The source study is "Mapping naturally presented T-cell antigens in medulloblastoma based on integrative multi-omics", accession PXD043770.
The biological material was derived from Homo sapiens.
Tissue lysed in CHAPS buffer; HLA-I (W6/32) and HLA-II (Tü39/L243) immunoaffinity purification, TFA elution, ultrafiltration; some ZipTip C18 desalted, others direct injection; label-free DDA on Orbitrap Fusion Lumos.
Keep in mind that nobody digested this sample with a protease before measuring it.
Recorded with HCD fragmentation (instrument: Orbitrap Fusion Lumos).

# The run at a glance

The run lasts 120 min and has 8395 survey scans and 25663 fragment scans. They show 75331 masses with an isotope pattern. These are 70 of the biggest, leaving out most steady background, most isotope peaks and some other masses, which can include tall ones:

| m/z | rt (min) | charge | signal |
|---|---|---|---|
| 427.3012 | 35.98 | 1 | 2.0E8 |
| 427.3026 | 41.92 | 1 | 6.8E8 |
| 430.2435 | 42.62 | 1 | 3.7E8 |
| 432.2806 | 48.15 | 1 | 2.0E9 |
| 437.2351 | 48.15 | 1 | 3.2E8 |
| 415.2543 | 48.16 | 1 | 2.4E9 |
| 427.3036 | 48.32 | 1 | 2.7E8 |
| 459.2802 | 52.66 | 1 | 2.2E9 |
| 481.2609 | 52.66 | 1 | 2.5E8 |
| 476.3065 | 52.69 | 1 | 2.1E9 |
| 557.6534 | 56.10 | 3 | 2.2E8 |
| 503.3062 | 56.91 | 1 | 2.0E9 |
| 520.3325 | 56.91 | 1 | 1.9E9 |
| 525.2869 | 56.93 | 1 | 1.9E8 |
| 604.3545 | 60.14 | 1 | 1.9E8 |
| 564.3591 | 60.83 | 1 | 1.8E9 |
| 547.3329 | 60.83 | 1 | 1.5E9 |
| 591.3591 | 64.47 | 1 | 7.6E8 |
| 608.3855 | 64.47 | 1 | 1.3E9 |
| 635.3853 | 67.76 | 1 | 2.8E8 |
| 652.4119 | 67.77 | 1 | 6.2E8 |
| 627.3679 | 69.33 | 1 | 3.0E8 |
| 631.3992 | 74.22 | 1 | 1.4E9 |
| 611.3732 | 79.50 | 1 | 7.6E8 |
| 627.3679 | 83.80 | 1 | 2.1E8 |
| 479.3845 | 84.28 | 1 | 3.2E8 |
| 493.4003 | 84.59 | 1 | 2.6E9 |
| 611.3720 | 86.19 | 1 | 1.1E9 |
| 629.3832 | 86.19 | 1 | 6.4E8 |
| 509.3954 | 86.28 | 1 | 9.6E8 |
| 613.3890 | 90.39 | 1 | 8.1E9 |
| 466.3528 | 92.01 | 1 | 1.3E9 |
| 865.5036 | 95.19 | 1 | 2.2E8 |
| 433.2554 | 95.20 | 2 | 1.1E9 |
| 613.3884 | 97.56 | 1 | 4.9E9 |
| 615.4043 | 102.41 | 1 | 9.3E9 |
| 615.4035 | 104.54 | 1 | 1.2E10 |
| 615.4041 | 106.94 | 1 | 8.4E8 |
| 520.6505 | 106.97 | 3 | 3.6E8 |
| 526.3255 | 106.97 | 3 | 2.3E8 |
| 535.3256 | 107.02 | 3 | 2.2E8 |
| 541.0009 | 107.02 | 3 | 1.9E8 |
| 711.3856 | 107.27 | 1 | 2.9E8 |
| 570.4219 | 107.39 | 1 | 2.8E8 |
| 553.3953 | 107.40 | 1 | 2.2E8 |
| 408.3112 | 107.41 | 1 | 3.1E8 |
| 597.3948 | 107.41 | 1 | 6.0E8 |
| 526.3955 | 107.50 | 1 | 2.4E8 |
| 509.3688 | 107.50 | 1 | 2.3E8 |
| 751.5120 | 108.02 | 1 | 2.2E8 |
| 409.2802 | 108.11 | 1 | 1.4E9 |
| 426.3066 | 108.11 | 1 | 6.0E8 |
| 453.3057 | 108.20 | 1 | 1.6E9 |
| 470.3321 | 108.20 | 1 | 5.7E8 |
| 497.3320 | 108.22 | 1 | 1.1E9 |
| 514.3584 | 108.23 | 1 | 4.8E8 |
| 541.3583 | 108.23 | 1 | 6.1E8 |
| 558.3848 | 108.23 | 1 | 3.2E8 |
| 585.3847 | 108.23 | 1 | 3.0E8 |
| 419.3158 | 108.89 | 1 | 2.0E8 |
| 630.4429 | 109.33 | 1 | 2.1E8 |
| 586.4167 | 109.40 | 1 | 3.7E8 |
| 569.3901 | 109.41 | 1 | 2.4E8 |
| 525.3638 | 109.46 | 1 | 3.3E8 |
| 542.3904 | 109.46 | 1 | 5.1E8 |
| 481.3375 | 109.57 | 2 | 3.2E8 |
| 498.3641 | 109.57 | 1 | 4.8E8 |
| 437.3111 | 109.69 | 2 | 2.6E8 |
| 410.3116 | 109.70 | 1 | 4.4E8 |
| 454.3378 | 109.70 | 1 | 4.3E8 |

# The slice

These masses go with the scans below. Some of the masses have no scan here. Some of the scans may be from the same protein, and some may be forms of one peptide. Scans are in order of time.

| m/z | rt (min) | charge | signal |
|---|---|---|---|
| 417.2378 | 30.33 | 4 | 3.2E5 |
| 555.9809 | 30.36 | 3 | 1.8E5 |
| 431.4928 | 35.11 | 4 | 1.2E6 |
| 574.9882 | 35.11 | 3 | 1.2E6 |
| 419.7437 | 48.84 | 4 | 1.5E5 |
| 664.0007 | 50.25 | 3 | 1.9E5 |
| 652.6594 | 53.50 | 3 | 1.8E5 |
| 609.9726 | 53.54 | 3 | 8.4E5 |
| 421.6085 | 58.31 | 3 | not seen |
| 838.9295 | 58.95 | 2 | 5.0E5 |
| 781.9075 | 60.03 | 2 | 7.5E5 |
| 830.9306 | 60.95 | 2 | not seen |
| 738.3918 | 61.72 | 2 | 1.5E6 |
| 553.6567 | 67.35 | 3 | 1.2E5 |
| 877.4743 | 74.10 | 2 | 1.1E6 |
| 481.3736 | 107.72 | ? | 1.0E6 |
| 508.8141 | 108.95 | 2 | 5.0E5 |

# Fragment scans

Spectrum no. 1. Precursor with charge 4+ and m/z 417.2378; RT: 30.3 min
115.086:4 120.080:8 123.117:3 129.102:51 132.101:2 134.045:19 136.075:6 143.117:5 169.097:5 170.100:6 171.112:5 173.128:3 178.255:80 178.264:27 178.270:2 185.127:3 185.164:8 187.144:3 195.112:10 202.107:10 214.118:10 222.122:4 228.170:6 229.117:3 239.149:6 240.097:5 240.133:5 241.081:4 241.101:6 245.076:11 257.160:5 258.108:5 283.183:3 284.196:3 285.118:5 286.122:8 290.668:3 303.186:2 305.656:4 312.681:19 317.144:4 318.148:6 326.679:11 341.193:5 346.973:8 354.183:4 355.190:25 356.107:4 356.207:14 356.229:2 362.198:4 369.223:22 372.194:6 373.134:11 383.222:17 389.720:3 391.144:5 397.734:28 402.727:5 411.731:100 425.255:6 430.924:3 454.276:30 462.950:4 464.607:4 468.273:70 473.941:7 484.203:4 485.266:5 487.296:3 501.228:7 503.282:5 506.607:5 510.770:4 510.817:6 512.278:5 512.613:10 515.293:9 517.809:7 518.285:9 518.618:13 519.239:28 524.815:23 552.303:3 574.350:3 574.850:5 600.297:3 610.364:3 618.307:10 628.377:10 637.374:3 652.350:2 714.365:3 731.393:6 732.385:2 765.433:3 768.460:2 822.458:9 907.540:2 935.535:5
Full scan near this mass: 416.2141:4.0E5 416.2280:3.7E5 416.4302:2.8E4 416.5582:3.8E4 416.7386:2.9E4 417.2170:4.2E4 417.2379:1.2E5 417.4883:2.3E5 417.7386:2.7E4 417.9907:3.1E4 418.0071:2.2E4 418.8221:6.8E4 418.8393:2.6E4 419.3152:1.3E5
Possible peptides:
  IVRTGTHGLLVKQED, probability 0.99
From: Alpha-2-macroglobulin (A2M, P01023)
Labelled peaks: b8^2+ (411.731) | b9^2+ (468.273) | y4 (519.239) | b10^2+ (524.815) | y1 (134.045) | b7^2+ (383.222) | y14^3+ isotope (518.618) | y3-H2O (373.134) | y2-H2O (245.076) | b6 (628.377) | y5 (618.307) | y14^3+ (518.285) | b8 (822.458) | a2 (185.164) | y4-H2O (501.228) | y6 (731.393) | y13^3+ (485.266) | b9 (935.535) | b8-H2O^2+ (402.727) | y3 (391.144) | y9-H2O^2+ (510.770) | int(GLL) (284.196) | y5-H2O (600.297) | b6-H2O (610.364) | b11^2+ (574.350) | y6-NH3 (714.365) | b7 (765.433) | int(VKQ) (356.229) | a9 (907.540)

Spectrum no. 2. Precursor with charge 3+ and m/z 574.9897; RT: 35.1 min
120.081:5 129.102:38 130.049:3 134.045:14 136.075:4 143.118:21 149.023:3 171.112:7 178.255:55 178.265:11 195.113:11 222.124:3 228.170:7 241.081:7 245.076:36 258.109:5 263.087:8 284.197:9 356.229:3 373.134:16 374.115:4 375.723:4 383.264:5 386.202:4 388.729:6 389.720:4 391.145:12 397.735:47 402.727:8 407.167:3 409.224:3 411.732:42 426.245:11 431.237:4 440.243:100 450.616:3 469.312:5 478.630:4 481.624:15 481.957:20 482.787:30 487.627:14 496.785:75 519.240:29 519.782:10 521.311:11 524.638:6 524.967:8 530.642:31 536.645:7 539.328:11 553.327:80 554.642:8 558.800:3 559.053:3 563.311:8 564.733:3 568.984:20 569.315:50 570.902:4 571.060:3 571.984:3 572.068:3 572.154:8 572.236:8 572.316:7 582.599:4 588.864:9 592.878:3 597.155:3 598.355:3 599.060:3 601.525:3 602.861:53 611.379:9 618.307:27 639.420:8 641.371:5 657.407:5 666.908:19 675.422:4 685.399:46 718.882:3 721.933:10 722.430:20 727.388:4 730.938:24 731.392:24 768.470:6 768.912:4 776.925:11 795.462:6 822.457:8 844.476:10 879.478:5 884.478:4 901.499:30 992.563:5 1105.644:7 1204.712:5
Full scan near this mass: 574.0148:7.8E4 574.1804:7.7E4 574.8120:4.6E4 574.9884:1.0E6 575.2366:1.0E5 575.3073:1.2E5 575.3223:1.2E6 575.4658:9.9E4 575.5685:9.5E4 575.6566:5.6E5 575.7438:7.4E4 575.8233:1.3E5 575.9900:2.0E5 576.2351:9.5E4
Against scan 1, this peptide measures about 57.03 Da heavier. Shared peaks include scan 1's y1, y3, y4, y5 and y6. Moved by the same mass, divided by the ion's charge: scan 1's b6 to 685.399 (b7 here), b7 to 822.457 (b8 here), b7^2+ to 411.732 (b8^2+ here), b8 to 879.478 (b9 here), b8^2+ to 440.243 (b9^2+ here).
Possible peptides:
  GIVRTGTHGLLVKQED, probability 0.99
From: Alpha-2-macroglobulin (A2M, P01023)
Labelled peaks: b9^2+ (440.243) | b11^2+ (553.327) | b10^2+ (496.785) | b12^2+ (602.861) | precursor-NH3^3+ (569.315) | b7 (685.399) | b8^2+ (411.732) | y2-H2O (245.076) | y8 (901.499) | y4 (519.240) | y5 (618.307) | y6 (731.392) | b14^2+ (730.938) | a2 (143.118) | b14-NH3^2+ (722.430) | precursor-H2O^3+ (568.984) | b13^2+ (666.908) | y3-H2O (373.134) | y1 (134.045) | y3 (391.145) | y14^2+ (776.925) | y7 (844.476) | y9^2+ (519.782) | b14-H2O^2+ (721.933) | int(GLL) (284.197) | b8-H2O^2+ (402.727) | y2 (263.087) | b8 (822.457) | b2 (171.112) | int(VK) (228.170) | b11 (1105.644) | b15^2+ (795.462) | a7 (657.407) | int(GLLV) (383.264) | b12 (1204.712) | int(QE) (258.109) | int(LVKQ) (469.312) | b10 (992.563) | b9 (879.478) | y3-NH3 (374.115) | y8-NH3 (884.478) | y13^2+ (727.388) | int(KQE) (386.202) | b9-H2O^2+ (431.237) | y13-NH3^2+ (718.882) | int(VKQ) (356.229)

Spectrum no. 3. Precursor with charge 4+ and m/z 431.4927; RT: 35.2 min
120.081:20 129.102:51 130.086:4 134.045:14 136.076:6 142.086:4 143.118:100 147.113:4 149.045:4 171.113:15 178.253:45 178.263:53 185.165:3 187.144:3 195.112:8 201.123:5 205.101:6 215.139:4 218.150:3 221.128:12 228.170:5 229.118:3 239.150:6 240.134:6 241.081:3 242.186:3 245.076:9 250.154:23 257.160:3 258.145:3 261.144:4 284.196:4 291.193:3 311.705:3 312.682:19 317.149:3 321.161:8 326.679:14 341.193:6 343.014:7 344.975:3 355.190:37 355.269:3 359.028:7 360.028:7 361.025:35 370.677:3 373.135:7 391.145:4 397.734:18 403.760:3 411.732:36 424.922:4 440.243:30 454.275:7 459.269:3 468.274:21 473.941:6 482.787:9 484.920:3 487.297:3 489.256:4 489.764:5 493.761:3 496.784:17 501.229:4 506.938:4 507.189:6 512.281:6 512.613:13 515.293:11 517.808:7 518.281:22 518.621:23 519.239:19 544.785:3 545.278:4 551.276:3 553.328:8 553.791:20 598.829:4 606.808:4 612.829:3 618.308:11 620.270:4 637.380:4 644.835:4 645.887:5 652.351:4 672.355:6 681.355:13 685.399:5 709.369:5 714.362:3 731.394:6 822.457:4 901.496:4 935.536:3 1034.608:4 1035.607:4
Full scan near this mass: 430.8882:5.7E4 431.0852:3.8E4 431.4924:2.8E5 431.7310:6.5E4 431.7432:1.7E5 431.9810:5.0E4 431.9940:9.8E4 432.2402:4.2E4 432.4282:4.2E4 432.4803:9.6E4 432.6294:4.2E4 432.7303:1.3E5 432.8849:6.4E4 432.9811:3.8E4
The same neutral mass as scan 2, at another charge and at about the same time. Recurring here: that scan's b10^2+, b11^2+, y1, y3, y4, y5, y6 and y8.
Possible peptides:
  GIVRTGTHGLLVKQED, probability 0.99
From: Alpha-2-macroglobulin (A2M, P01023)
Labelled peaks: a2 (143.118) | b8^2+ (411.732) | b9^2+ (440.243) | y14^3+ isotope (518.621) | y14^3+ (518.281) | y4 (519.239) | b10^2+ (496.784) | b2 (171.113) | y1 (134.045) | y5 (618.308) | y2-H2O (245.076) | b11^2+ (553.328) | y3-H2O (373.135) | y6 (731.394) | b7 (685.399) | y8 (901.496) | b8 (822.457) | int(GLL) (284.196) | y4-H2O (501.229) | y3 (391.145) | a3 (242.186) | y6-NH3 (714.362)

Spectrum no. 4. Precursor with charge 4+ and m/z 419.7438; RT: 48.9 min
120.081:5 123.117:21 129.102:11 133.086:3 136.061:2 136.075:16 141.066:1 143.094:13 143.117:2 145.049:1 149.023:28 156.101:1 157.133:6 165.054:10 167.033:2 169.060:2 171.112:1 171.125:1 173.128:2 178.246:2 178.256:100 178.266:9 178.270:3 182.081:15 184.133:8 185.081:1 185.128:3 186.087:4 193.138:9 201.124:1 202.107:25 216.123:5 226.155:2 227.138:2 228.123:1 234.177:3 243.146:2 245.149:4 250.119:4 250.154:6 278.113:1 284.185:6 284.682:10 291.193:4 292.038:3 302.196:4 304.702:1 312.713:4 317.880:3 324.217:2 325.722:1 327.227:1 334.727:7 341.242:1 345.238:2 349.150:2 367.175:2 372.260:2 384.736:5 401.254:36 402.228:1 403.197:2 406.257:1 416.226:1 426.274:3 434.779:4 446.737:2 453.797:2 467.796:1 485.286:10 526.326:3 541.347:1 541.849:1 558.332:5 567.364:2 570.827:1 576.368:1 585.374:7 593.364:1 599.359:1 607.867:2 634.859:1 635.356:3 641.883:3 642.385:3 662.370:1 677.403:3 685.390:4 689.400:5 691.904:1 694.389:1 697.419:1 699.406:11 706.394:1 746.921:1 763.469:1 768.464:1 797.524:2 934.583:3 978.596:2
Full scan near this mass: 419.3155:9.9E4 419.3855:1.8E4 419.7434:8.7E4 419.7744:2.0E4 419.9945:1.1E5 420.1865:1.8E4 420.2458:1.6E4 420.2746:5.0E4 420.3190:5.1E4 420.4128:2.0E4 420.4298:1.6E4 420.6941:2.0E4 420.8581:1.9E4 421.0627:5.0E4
Possible peptides:
  LANYVHSKGLKLGIY, probability 0.90
From: Alpha-galactosidase A (GLA, P06280)
Labelled peaks: Y immonium (136.075) | y1 (182.081) | a2 (157.133) | y12^2+ (689.400) | y10^2+ (558.332) | b2 (185.128) | y9 (978.596) | y11^2+ (607.867) | y7 (763.469) | y5 (593.364)

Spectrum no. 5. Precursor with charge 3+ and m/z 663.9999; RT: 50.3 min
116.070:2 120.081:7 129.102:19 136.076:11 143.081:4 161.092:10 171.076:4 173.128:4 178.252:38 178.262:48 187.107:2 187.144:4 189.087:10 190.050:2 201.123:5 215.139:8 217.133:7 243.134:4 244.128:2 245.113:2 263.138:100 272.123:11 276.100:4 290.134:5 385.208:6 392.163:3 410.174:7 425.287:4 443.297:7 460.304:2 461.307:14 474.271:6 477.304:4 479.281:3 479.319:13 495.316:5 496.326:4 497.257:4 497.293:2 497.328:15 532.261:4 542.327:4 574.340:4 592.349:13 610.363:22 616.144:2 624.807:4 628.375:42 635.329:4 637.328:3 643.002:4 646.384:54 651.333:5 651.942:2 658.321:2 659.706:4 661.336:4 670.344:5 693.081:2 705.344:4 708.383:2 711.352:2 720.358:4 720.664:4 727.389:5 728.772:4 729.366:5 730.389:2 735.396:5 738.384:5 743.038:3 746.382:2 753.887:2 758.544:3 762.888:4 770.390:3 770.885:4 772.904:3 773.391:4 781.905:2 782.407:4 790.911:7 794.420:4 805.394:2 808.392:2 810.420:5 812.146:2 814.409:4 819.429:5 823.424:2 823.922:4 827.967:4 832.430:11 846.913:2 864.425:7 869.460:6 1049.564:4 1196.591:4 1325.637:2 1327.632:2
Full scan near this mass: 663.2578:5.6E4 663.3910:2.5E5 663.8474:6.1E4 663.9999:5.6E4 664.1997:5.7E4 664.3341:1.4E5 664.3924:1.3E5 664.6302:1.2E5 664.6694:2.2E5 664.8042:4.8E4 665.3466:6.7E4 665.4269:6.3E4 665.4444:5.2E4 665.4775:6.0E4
Possible peptides:
  TSTLEYKTTKADIQM[Oxidation]PF, probability 0.90
From: CD166 antigen (ALCAM, Q13740)
Labelled peaks: y2 (263.138) | Y immonium (136.076) | b3-H2O (272.123) | a2 (161.092) | b2 (189.087) | b15^2+ (864.425) | F immonium (120.081) | b14^2+ (790.911) | y3 (410.174) | b4-H2O (385.208) | b3 (290.134) | b12^2+ (670.344) | b5 (532.261) | b2-H2O (171.076) | b12-H2O^2+ (661.336) | y3-H2O (392.163) | b14-H2O^2+ (781.905) | precursor-NH3^3+ (658.321) | b7 (823.424)

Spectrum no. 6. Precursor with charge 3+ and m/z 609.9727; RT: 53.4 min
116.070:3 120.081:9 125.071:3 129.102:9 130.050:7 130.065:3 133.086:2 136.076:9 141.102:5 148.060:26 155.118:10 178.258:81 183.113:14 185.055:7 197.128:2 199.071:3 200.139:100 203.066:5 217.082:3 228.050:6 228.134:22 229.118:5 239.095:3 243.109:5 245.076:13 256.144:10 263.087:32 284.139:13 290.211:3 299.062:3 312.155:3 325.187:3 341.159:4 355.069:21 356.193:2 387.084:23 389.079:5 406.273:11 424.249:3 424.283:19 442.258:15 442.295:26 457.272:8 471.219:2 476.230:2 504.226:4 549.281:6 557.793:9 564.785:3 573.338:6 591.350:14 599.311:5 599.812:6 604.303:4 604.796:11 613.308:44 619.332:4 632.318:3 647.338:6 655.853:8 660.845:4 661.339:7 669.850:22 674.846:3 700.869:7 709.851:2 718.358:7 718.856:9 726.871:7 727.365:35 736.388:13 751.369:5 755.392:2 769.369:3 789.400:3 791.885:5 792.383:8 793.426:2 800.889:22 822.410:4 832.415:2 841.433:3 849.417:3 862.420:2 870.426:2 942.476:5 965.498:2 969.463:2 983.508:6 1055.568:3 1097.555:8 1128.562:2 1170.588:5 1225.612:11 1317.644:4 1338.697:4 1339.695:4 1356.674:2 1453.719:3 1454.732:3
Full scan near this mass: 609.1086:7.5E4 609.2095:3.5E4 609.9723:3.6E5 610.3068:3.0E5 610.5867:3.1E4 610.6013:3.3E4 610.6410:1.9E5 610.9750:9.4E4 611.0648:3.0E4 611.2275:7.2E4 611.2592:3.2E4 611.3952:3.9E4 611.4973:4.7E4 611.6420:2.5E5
Possible peptides:
  NLPWGYKHTLNQIDE, probability 0.99
From: Alpha-2-HS-glycoprotein (AHSG, P02765)
Labelled peaks: a2 (200.139) | y2 (263.087) | y1 (148.060) | b2 (228.134) | y13^2+ (800.889) | y2-H2O (245.076) | Y immonium (136.076) | b12-NH3^2+ isotope (718.856) | y13-NH3^2+ (792.383) | b9 (1097.555) | b12^2+ (726.871) | b12-NH3^2+ (718.358) | y1-H2O (130.050) | b9^2+ (549.281) | y13-H2O^2+ (791.885) | y11 (1317.644) | int(PWG) (341.159) | y4 (504.226) | b3 (325.187) | b7-H2O (841.433) | int(PWGYK) (632.318) | int(LNQ) (356.193) | y8-H2O^2+ (476.230) | y8 (969.463) | int(NQID) (471.219)

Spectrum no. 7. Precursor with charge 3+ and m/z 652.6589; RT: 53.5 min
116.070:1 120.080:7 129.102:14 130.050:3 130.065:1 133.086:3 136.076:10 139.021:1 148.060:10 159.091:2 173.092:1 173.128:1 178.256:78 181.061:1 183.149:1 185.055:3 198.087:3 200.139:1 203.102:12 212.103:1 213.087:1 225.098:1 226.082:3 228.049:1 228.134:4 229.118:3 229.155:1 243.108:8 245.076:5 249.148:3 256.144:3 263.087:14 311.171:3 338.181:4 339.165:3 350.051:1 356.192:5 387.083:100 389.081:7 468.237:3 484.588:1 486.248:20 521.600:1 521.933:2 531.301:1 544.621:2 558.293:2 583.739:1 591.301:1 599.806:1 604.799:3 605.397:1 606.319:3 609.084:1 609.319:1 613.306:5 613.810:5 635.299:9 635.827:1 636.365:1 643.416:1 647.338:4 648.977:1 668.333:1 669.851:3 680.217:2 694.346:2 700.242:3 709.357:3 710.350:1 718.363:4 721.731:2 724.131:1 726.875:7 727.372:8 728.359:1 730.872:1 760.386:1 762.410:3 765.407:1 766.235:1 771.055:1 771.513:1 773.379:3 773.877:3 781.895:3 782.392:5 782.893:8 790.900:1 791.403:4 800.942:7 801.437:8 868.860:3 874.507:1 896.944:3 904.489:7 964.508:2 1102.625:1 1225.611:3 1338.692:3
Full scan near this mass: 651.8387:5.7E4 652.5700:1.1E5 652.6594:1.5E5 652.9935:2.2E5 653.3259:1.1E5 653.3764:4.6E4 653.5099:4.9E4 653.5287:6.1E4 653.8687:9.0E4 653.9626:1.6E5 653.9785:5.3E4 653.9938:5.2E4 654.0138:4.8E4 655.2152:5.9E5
Compared with scan 6, this peptide measures about 128.06 Da heavier. The peaks in common include that scan's y1 and y2. Shifted by that mass, divided by the ion's charge: scan 6's b2 to 356.192 (b3 here), b9 to 1225.611 (b10 here), b9^2+ to 613.306 (b10^2+ here), b12^2+ to 790.900 (b13^2+ here).
Possible peptides:
  QNLPWGYKHTLNQIDE, probability 0.99
From: Alpha-2-HS-glycoprotein (AHSG, P02765)
Labelled peaks: int(GYKH) (486.248) | y2 (263.087) | Y immonium (136.076) | y1 (148.060) | b2 (243.108) | b13-NH3^2+ isotope (782.893) | b12^2+ isotope (727.372) | b12^2+ (726.875) | b10^2+ isotope (613.810) | b13-NH3^2+ (782.392) | b3 (356.192) | y2-H2O (245.076) | b10^2+ (613.306) | b12-NH3^2+ (718.363) | b3-H2O (338.181) | b13-H2O^2+ (781.895) | b10 (1225.611) | b10-NH3^2+ (604.799) | b11^2+ (669.851) | b11 (1338.692) | y1-H2O (130.050) | b3-NH3 (339.165) | b2-NH3 (226.082) | W immonium (159.091) | b2-H2O (225.098) | b13^2+ (790.900)

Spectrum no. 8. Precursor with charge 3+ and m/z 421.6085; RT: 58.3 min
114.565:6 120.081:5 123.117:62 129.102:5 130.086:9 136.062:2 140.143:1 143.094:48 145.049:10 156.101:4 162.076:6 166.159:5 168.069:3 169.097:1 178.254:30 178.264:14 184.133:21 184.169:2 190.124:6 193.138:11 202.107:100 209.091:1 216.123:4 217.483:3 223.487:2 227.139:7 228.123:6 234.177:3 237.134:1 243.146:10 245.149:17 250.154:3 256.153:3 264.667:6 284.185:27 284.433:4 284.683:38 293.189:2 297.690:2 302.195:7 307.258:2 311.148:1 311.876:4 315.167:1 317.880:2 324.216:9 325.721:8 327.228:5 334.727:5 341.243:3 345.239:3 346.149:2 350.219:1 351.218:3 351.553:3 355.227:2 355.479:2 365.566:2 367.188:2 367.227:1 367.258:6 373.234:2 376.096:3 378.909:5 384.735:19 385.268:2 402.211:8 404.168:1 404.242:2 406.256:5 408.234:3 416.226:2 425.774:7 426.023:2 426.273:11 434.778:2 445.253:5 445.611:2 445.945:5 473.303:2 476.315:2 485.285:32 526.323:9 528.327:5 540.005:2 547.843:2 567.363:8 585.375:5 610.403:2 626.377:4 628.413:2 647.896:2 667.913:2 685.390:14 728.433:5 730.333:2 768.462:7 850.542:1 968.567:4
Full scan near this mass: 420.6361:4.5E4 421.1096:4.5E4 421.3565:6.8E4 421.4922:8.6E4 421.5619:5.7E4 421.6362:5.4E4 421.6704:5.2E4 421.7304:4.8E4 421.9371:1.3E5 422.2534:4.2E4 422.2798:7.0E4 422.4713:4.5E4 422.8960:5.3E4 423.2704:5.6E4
Possible peptides: no reliable match

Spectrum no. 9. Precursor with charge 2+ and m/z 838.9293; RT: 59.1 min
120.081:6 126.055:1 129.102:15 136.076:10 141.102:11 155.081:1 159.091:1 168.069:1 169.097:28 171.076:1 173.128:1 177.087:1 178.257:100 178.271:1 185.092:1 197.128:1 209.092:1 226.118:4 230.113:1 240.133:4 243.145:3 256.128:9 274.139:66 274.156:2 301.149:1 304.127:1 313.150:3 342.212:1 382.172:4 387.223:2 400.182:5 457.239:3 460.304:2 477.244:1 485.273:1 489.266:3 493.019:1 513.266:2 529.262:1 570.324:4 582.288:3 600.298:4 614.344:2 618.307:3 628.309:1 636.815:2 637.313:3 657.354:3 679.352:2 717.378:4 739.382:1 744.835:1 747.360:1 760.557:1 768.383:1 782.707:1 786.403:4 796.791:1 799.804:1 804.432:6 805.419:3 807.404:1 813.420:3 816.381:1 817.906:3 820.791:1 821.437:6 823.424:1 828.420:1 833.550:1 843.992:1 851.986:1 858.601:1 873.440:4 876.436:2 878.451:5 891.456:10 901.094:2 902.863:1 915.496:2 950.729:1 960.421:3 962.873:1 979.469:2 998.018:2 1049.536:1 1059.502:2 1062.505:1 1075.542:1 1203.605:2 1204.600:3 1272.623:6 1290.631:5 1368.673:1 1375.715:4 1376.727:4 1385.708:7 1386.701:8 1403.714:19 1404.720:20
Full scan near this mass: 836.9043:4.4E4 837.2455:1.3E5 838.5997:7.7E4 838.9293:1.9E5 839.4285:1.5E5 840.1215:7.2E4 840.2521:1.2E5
Possible peptides:
  NKVDLSFSPSQSLPAS, probability 0.99
From: Alpha-2-macroglobulin (A2M, P01023)
Labelled peaks: y3 (274.139) | b13 isotope (1404.720) | b13 (1403.714) | b8 (891.456) | y3-H2O (256.128) | b13-NH3 (1386.701) | b13-H2O (1385.708) | b7 (804.432) | F immonium (120.081) | b12-H2O (1272.623) | b12 (1290.631) | int(SPSQ) (400.182) | b5 (570.324) | a13 isotope (1376.727) | y8 (786.403) | a13 (1375.715) | b2-NH3 (226.118) | int(PSQ) (313.150) | b6 (657.354) | b2 (243.145) | b4 (457.239) | b11 (1203.605) | b12-H2O^2+ (636.815) | int(PSQSL) (513.266) | y4 (387.223) | b10 (1075.542) | b3 (342.212) | y2 (177.087) | y8-H2O (768.383)

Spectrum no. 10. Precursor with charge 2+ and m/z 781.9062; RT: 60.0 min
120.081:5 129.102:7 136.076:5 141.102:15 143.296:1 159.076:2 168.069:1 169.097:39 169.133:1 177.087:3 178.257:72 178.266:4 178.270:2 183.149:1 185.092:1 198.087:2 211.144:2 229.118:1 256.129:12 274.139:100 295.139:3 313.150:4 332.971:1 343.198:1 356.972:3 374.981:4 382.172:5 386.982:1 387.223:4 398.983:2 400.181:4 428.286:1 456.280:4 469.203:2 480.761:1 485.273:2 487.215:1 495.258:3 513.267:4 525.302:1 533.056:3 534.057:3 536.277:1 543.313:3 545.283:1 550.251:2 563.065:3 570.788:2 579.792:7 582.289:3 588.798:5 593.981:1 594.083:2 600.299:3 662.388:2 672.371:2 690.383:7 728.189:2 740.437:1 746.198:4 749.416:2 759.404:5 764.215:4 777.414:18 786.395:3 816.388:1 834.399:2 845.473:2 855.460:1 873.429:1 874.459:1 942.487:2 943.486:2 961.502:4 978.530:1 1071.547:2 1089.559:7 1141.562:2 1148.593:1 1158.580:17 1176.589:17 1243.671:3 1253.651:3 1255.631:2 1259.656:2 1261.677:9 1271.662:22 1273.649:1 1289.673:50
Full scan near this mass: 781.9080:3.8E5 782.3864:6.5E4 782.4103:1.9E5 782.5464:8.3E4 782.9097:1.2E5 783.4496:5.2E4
Against scan 9, this peptide measures about 114.05 Da lighter. Recurring here: scan 9's y2, y3, y4 and y8. Moved by the same mass: scan 9's b4 to 343.198 (b3 here), b5 to 456.280 (b4 here), b6 to 543.313 (b5 here), b7 to 690.383 (b6 here), b8 to 777.414 (b7 here).
Possible peptides:
  KVDLSFSPSQSLPAS, probability 0.99
From: Alpha-2-macroglobulin (A2M, P01023)
Labelled peaks: y3 (274.139) | b12 (1289.673) | int(PA) (169.097) | b12-H2O (1271.662) | b7 (777.414) | b11 (1176.589) | b11-H2O (1158.580) | int(PA-CO) (141.102) | y3-H2O (256.129) | a12 (1261.677) | b11-H2O^2+ (579.792) | b6 (690.383) | b10 (1089.559) | b11^2+ (588.798) | b7-H2O (759.404) | F immonium (120.081) | int(PSQ) (313.150) | b9 (961.502) | int(PSQSL) (513.267) | int(SPSQ) (400.181) | y4 (387.223) | b4 (456.280) | y2 (177.087) | y8 (786.395) | int(PSQ-H2O) (295.139) | b5 (543.313) | a7 (749.416) | b10-H2O (1071.547) | b9-H2O (943.486) | b6-H2O (672.371) | a6 (662.388) | y2-H2O (159.076) | b2-NH3 (211.144) | b10^2+ (545.283) | a11 (1148.593) | int(SP) (185.092) | y9 (873.429) | b8 (874.459) | b3 (343.198) | b5-H2O (525.302) | b10-H2O^2+ (536.277) | int(DL) (229.118) | a4 (428.286)

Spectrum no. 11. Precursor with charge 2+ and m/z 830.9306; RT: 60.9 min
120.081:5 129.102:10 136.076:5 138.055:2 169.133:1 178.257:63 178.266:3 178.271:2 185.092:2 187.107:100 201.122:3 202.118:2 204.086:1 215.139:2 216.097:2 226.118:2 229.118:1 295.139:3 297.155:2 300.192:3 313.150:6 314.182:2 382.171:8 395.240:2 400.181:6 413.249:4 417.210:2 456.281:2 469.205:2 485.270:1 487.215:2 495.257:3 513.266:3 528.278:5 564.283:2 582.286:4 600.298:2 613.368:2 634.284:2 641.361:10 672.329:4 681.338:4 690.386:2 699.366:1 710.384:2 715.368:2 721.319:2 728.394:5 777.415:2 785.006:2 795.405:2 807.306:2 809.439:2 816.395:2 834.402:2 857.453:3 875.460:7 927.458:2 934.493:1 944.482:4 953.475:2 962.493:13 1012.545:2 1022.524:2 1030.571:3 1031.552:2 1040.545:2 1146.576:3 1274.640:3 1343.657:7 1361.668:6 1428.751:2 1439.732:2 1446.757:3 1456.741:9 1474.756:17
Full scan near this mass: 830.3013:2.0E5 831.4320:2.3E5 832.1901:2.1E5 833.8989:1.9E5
Possible peptides:
  ANKVDLSFSPSQSLPA, probability 0.99
From: Alpha-2-macroglobulin (A2M, P01023)
Labelled peaks: y2 (187.107) | b14 (1474.756) | b9 (962.493) | b6 (641.361) | b14-H2O (1456.741) | b13-H2O (1343.657) | b8 (875.460) | int(SPSQ) (400.181) | int(PSQ) (313.150) | b13 (1361.668) | b7 (728.394) | F immonium (120.081) | b5 (528.278) | b4 (413.249) | b9-H2O (944.482) | b13^2+ (681.338) | b13-H2O^2+ (672.329) | y3 (300.192) | int(PSQSL) (513.266) | b11 (1146.576) | int(PSQ-H2O) (295.139) | b12 (1274.640) | a14 (1446.757) | int(LS) (201.122) | b8-H2O (857.453) | int(SP) (185.092) | int(SQ) (216.097) | b4-H2O (395.240) | b3 (314.182) | int(KVDL) (456.281) | b3-NH3 (297.155) | a6 (613.368) | b7-H2O (710.384) | y15^2+ (795.405) | int(DL) (229.118) | y7 (699.366) | a9 (934.493)

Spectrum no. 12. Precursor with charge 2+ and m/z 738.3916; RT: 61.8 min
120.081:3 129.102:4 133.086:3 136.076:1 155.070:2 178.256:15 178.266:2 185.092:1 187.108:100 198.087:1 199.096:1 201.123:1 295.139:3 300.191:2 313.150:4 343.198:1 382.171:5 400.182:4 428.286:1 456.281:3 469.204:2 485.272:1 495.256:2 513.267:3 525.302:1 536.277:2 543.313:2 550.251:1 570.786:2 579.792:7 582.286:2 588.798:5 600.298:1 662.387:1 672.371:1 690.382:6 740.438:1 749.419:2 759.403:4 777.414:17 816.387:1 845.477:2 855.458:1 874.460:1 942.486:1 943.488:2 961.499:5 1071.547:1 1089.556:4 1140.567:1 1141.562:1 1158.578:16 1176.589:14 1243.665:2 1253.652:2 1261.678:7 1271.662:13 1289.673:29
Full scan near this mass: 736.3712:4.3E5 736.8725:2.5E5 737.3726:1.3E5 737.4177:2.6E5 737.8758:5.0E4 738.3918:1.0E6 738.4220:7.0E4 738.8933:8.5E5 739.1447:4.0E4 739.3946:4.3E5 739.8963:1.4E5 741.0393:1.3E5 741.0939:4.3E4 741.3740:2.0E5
Compared with scan 10, the neutral mass is about 87.03 Da lighter. The peaks in common include scan 10's b6, b7, b8, b9, b10, b11, b11^2+ and b12. Moved by the same mass: scan 10's y3 to 187.108 (y2 here), y4 to 300.191 (y3 here).
Possible peptides:
  KVDLSFSPSQSLPA, probability 0.99
From: Alpha-2-macroglobulin (A2M, P01023)
Labelled peaks: y2 (187.108) | b12 (1289.673) | b7 (777.414) | b11-H2O (1158.578) | b11 (1176.589) | b12-H2O (1271.662) | b11-H2O^2+ (579.792) | a12 (1261.678) | b6 (690.382) | b11^2+ (588.798) | b9 (961.499) | b7-H2O (759.403) | int(PSQ) (313.150) | b10 (1089.556) | int(SPSQ) (400.182) | b4 (456.281) | int(PSQ-H2O) (295.139) | F immonium (120.081) | int(PSQSL) (513.267) | b9-H2O (943.488) | y3 (300.191) | a7 (749.419) | b5 (543.313) | b10-H2O^2+ (536.277) | b10-H2O (1071.547) | int(LS) (201.123) | a6 (662.387) | b6-H2O (672.371) | b8 (874.460) | b3 (343.198) | a4 (428.286) | b5-H2O (525.302) | int(SP) (185.092)

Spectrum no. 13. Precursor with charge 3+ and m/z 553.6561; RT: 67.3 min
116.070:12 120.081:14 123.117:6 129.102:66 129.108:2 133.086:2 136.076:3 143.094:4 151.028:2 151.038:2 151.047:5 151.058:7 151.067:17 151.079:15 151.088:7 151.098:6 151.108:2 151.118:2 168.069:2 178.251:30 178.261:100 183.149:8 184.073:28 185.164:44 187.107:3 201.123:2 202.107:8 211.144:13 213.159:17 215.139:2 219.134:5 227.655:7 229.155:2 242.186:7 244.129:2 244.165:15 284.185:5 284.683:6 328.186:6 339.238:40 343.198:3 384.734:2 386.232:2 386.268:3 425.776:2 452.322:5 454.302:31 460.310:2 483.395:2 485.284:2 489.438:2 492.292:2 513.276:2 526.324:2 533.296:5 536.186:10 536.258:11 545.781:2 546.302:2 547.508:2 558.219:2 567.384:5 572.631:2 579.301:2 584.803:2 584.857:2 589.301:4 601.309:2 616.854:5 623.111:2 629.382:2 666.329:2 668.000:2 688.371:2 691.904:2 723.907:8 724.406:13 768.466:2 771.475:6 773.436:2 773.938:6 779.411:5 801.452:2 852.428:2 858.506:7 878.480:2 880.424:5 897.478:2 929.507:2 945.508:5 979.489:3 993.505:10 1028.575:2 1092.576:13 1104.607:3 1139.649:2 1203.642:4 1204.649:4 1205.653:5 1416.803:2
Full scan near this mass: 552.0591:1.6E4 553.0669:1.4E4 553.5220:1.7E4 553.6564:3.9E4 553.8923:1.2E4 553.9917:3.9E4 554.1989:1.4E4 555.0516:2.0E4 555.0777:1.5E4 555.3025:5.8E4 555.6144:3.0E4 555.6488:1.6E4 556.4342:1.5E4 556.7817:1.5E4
Possible peptides:
  IVDVKM[Oxidation]VSGFIPLKP, probability 0.99
From: Alpha-2-macroglobulin (A2M, P01023) (or a close relative)
Labelled peaks: a2 (185.164) | y3-H2O (339.238) | y4 (454.302) | b2 (213.159) | y2 (244.165) | F immonium (120.081) | y13^2+ isotope (724.406) | b10 (1092.576) | y1 (116.070) | y13^2+ (723.907) | y4^2+ (227.655) | y8 (858.506) | y7 (771.475) | b3 (328.186) | b11 (1205.653) | y5 (567.384) | int(IPLK) (452.322) | b9 (945.508) | y11^2+ (616.854) | int(DVK) (343.198) | y10 (1104.607) | int(VSG) (244.129) | b7 (801.452) | b10-CH4SO (1028.575) | y11-CH4SO^2+ (584.857) | y14^2+ (773.436) | y13-CH4SO^2+ (691.904)

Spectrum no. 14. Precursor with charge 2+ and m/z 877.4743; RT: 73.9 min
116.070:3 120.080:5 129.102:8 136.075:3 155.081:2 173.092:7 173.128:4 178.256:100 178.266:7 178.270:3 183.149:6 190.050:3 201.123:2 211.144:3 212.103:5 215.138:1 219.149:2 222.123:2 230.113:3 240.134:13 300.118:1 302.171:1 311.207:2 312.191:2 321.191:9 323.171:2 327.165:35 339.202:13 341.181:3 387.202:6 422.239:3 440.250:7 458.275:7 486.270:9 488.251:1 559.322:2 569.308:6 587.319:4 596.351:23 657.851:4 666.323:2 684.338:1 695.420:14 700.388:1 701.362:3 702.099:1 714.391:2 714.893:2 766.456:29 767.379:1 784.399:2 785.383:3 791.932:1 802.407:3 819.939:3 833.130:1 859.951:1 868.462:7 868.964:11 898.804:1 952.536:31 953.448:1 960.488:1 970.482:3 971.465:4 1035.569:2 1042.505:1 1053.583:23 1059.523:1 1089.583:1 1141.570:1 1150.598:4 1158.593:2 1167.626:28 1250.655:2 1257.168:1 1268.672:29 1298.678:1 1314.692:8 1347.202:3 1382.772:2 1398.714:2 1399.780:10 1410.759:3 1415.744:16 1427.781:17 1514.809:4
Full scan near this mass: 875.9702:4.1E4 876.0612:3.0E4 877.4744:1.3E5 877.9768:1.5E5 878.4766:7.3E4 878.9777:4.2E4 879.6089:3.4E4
Possible peptides:
  [Gln->pyro-Glu]-QKVFTNTWAVRIPGGP, probability 0.99
From: Furin (FURIN, P09958)
Labelled peaks: y4 (327.165) | y9 (952.536) | y8 (766.456) | y12 (1268.672) | y11 (1167.626) | y6 (596.351) | y10 (1053.583) | b12 (1427.781) | y13 (1415.744) | y7 (695.420) | b2 (240.134) | b3 (339.202) | precursor-NH3^2+ (868.964) | a12 (1399.780) | b4 (486.270) | b3-H2O (321.191) | b11 (1314.692) | precursor-H2O^2+ (868.462) | y2 (173.092) | y5 (440.250) | a4 (458.275) | int(IP-CO) (183.149) | b5-H2O (569.308) | F immonium (120.080) | y3-H2O (212.103) | b11^2+ (657.851) | y11-NH3 (1150.598) | b5 (587.319) | y14 (1514.809) | b8-NH3 (971.465) | b7-NH3 (785.383) | y3 (230.113) | b6 (701.362) | y1 (116.070) | b12-NH3 (1410.759) | int(IP) (211.144) | b7 (802.407) | b15^2+ (819.939) | b8-H2O (970.482) | a5 (559.322) | b12^2+ isotope (714.893) | y12-H2O (1250.655) | b12^2+ (714.391) | y10-H2O (1035.569) | y2-H2O (155.081) | y13-NH3 (1398.714) | b2-H2O (222.123) | a3 (311.207) | b7-H2O (784.399) | b10 (1158.593) | b9-NH3 (1042.505) | b10-NH3 (1141.570) | b9 (1059.523) | b6-NH3 (684.338)

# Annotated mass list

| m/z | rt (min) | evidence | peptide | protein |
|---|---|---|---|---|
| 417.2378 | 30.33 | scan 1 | IVRTGTHGLLVKQED | A2M |
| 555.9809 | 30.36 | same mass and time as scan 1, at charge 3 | IVRTGTHGLLVKQED | A2M |
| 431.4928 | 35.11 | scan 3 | GIVRTGTHGLLVKQED | A2M |
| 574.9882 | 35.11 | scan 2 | GIVRTGTHGLLVKQED | A2M |
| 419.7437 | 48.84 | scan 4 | LANYVHSKGLKLGIY | GLA |
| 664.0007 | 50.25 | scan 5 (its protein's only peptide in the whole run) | TSTLEYKTTKADIQM[Oxidation]PF | ALCAM (rests on one peptide) |
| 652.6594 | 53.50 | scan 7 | QNLPWGYKHTLNQIDE | AHSG |
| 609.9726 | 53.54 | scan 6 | NLPWGYKHTLNQIDE | AHSG |
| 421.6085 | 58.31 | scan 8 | no label | - |
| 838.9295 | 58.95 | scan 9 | NKVDLSFSPSQSLPAS | A2M |
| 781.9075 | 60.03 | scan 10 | KVDLSFSPSQSLPAS | A2M |
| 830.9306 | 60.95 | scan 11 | ANKVDLSFSPSQSLPA | A2M |
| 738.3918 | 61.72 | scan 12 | KVDLSFSPSQSLPA | A2M |
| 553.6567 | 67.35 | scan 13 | IVDVKM[Oxidation]VSGFIPLKP | A2M (or a close relative) |
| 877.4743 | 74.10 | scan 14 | [Gln->pyro-Glu]-QKVFTNTWAVRIPGGP | FURIN |
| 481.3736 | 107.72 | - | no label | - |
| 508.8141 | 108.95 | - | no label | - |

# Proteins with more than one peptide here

- Scans 1, 2, 3, 9, 10, 11, 12 and 13: 7 peptides of Alpha-2-macroglobulin (A2M, P01023). These scans cover residues 504-519, 565-581 and 1380-1394 of its 1474 residues. 1 of the peptides could also come from a close relative.
- Scans 6 and 7: 2 peptides of Alpha-2-HS-glycoprotein (AHSG, P02765). These scans cover residues 50-65 of its 367 residues.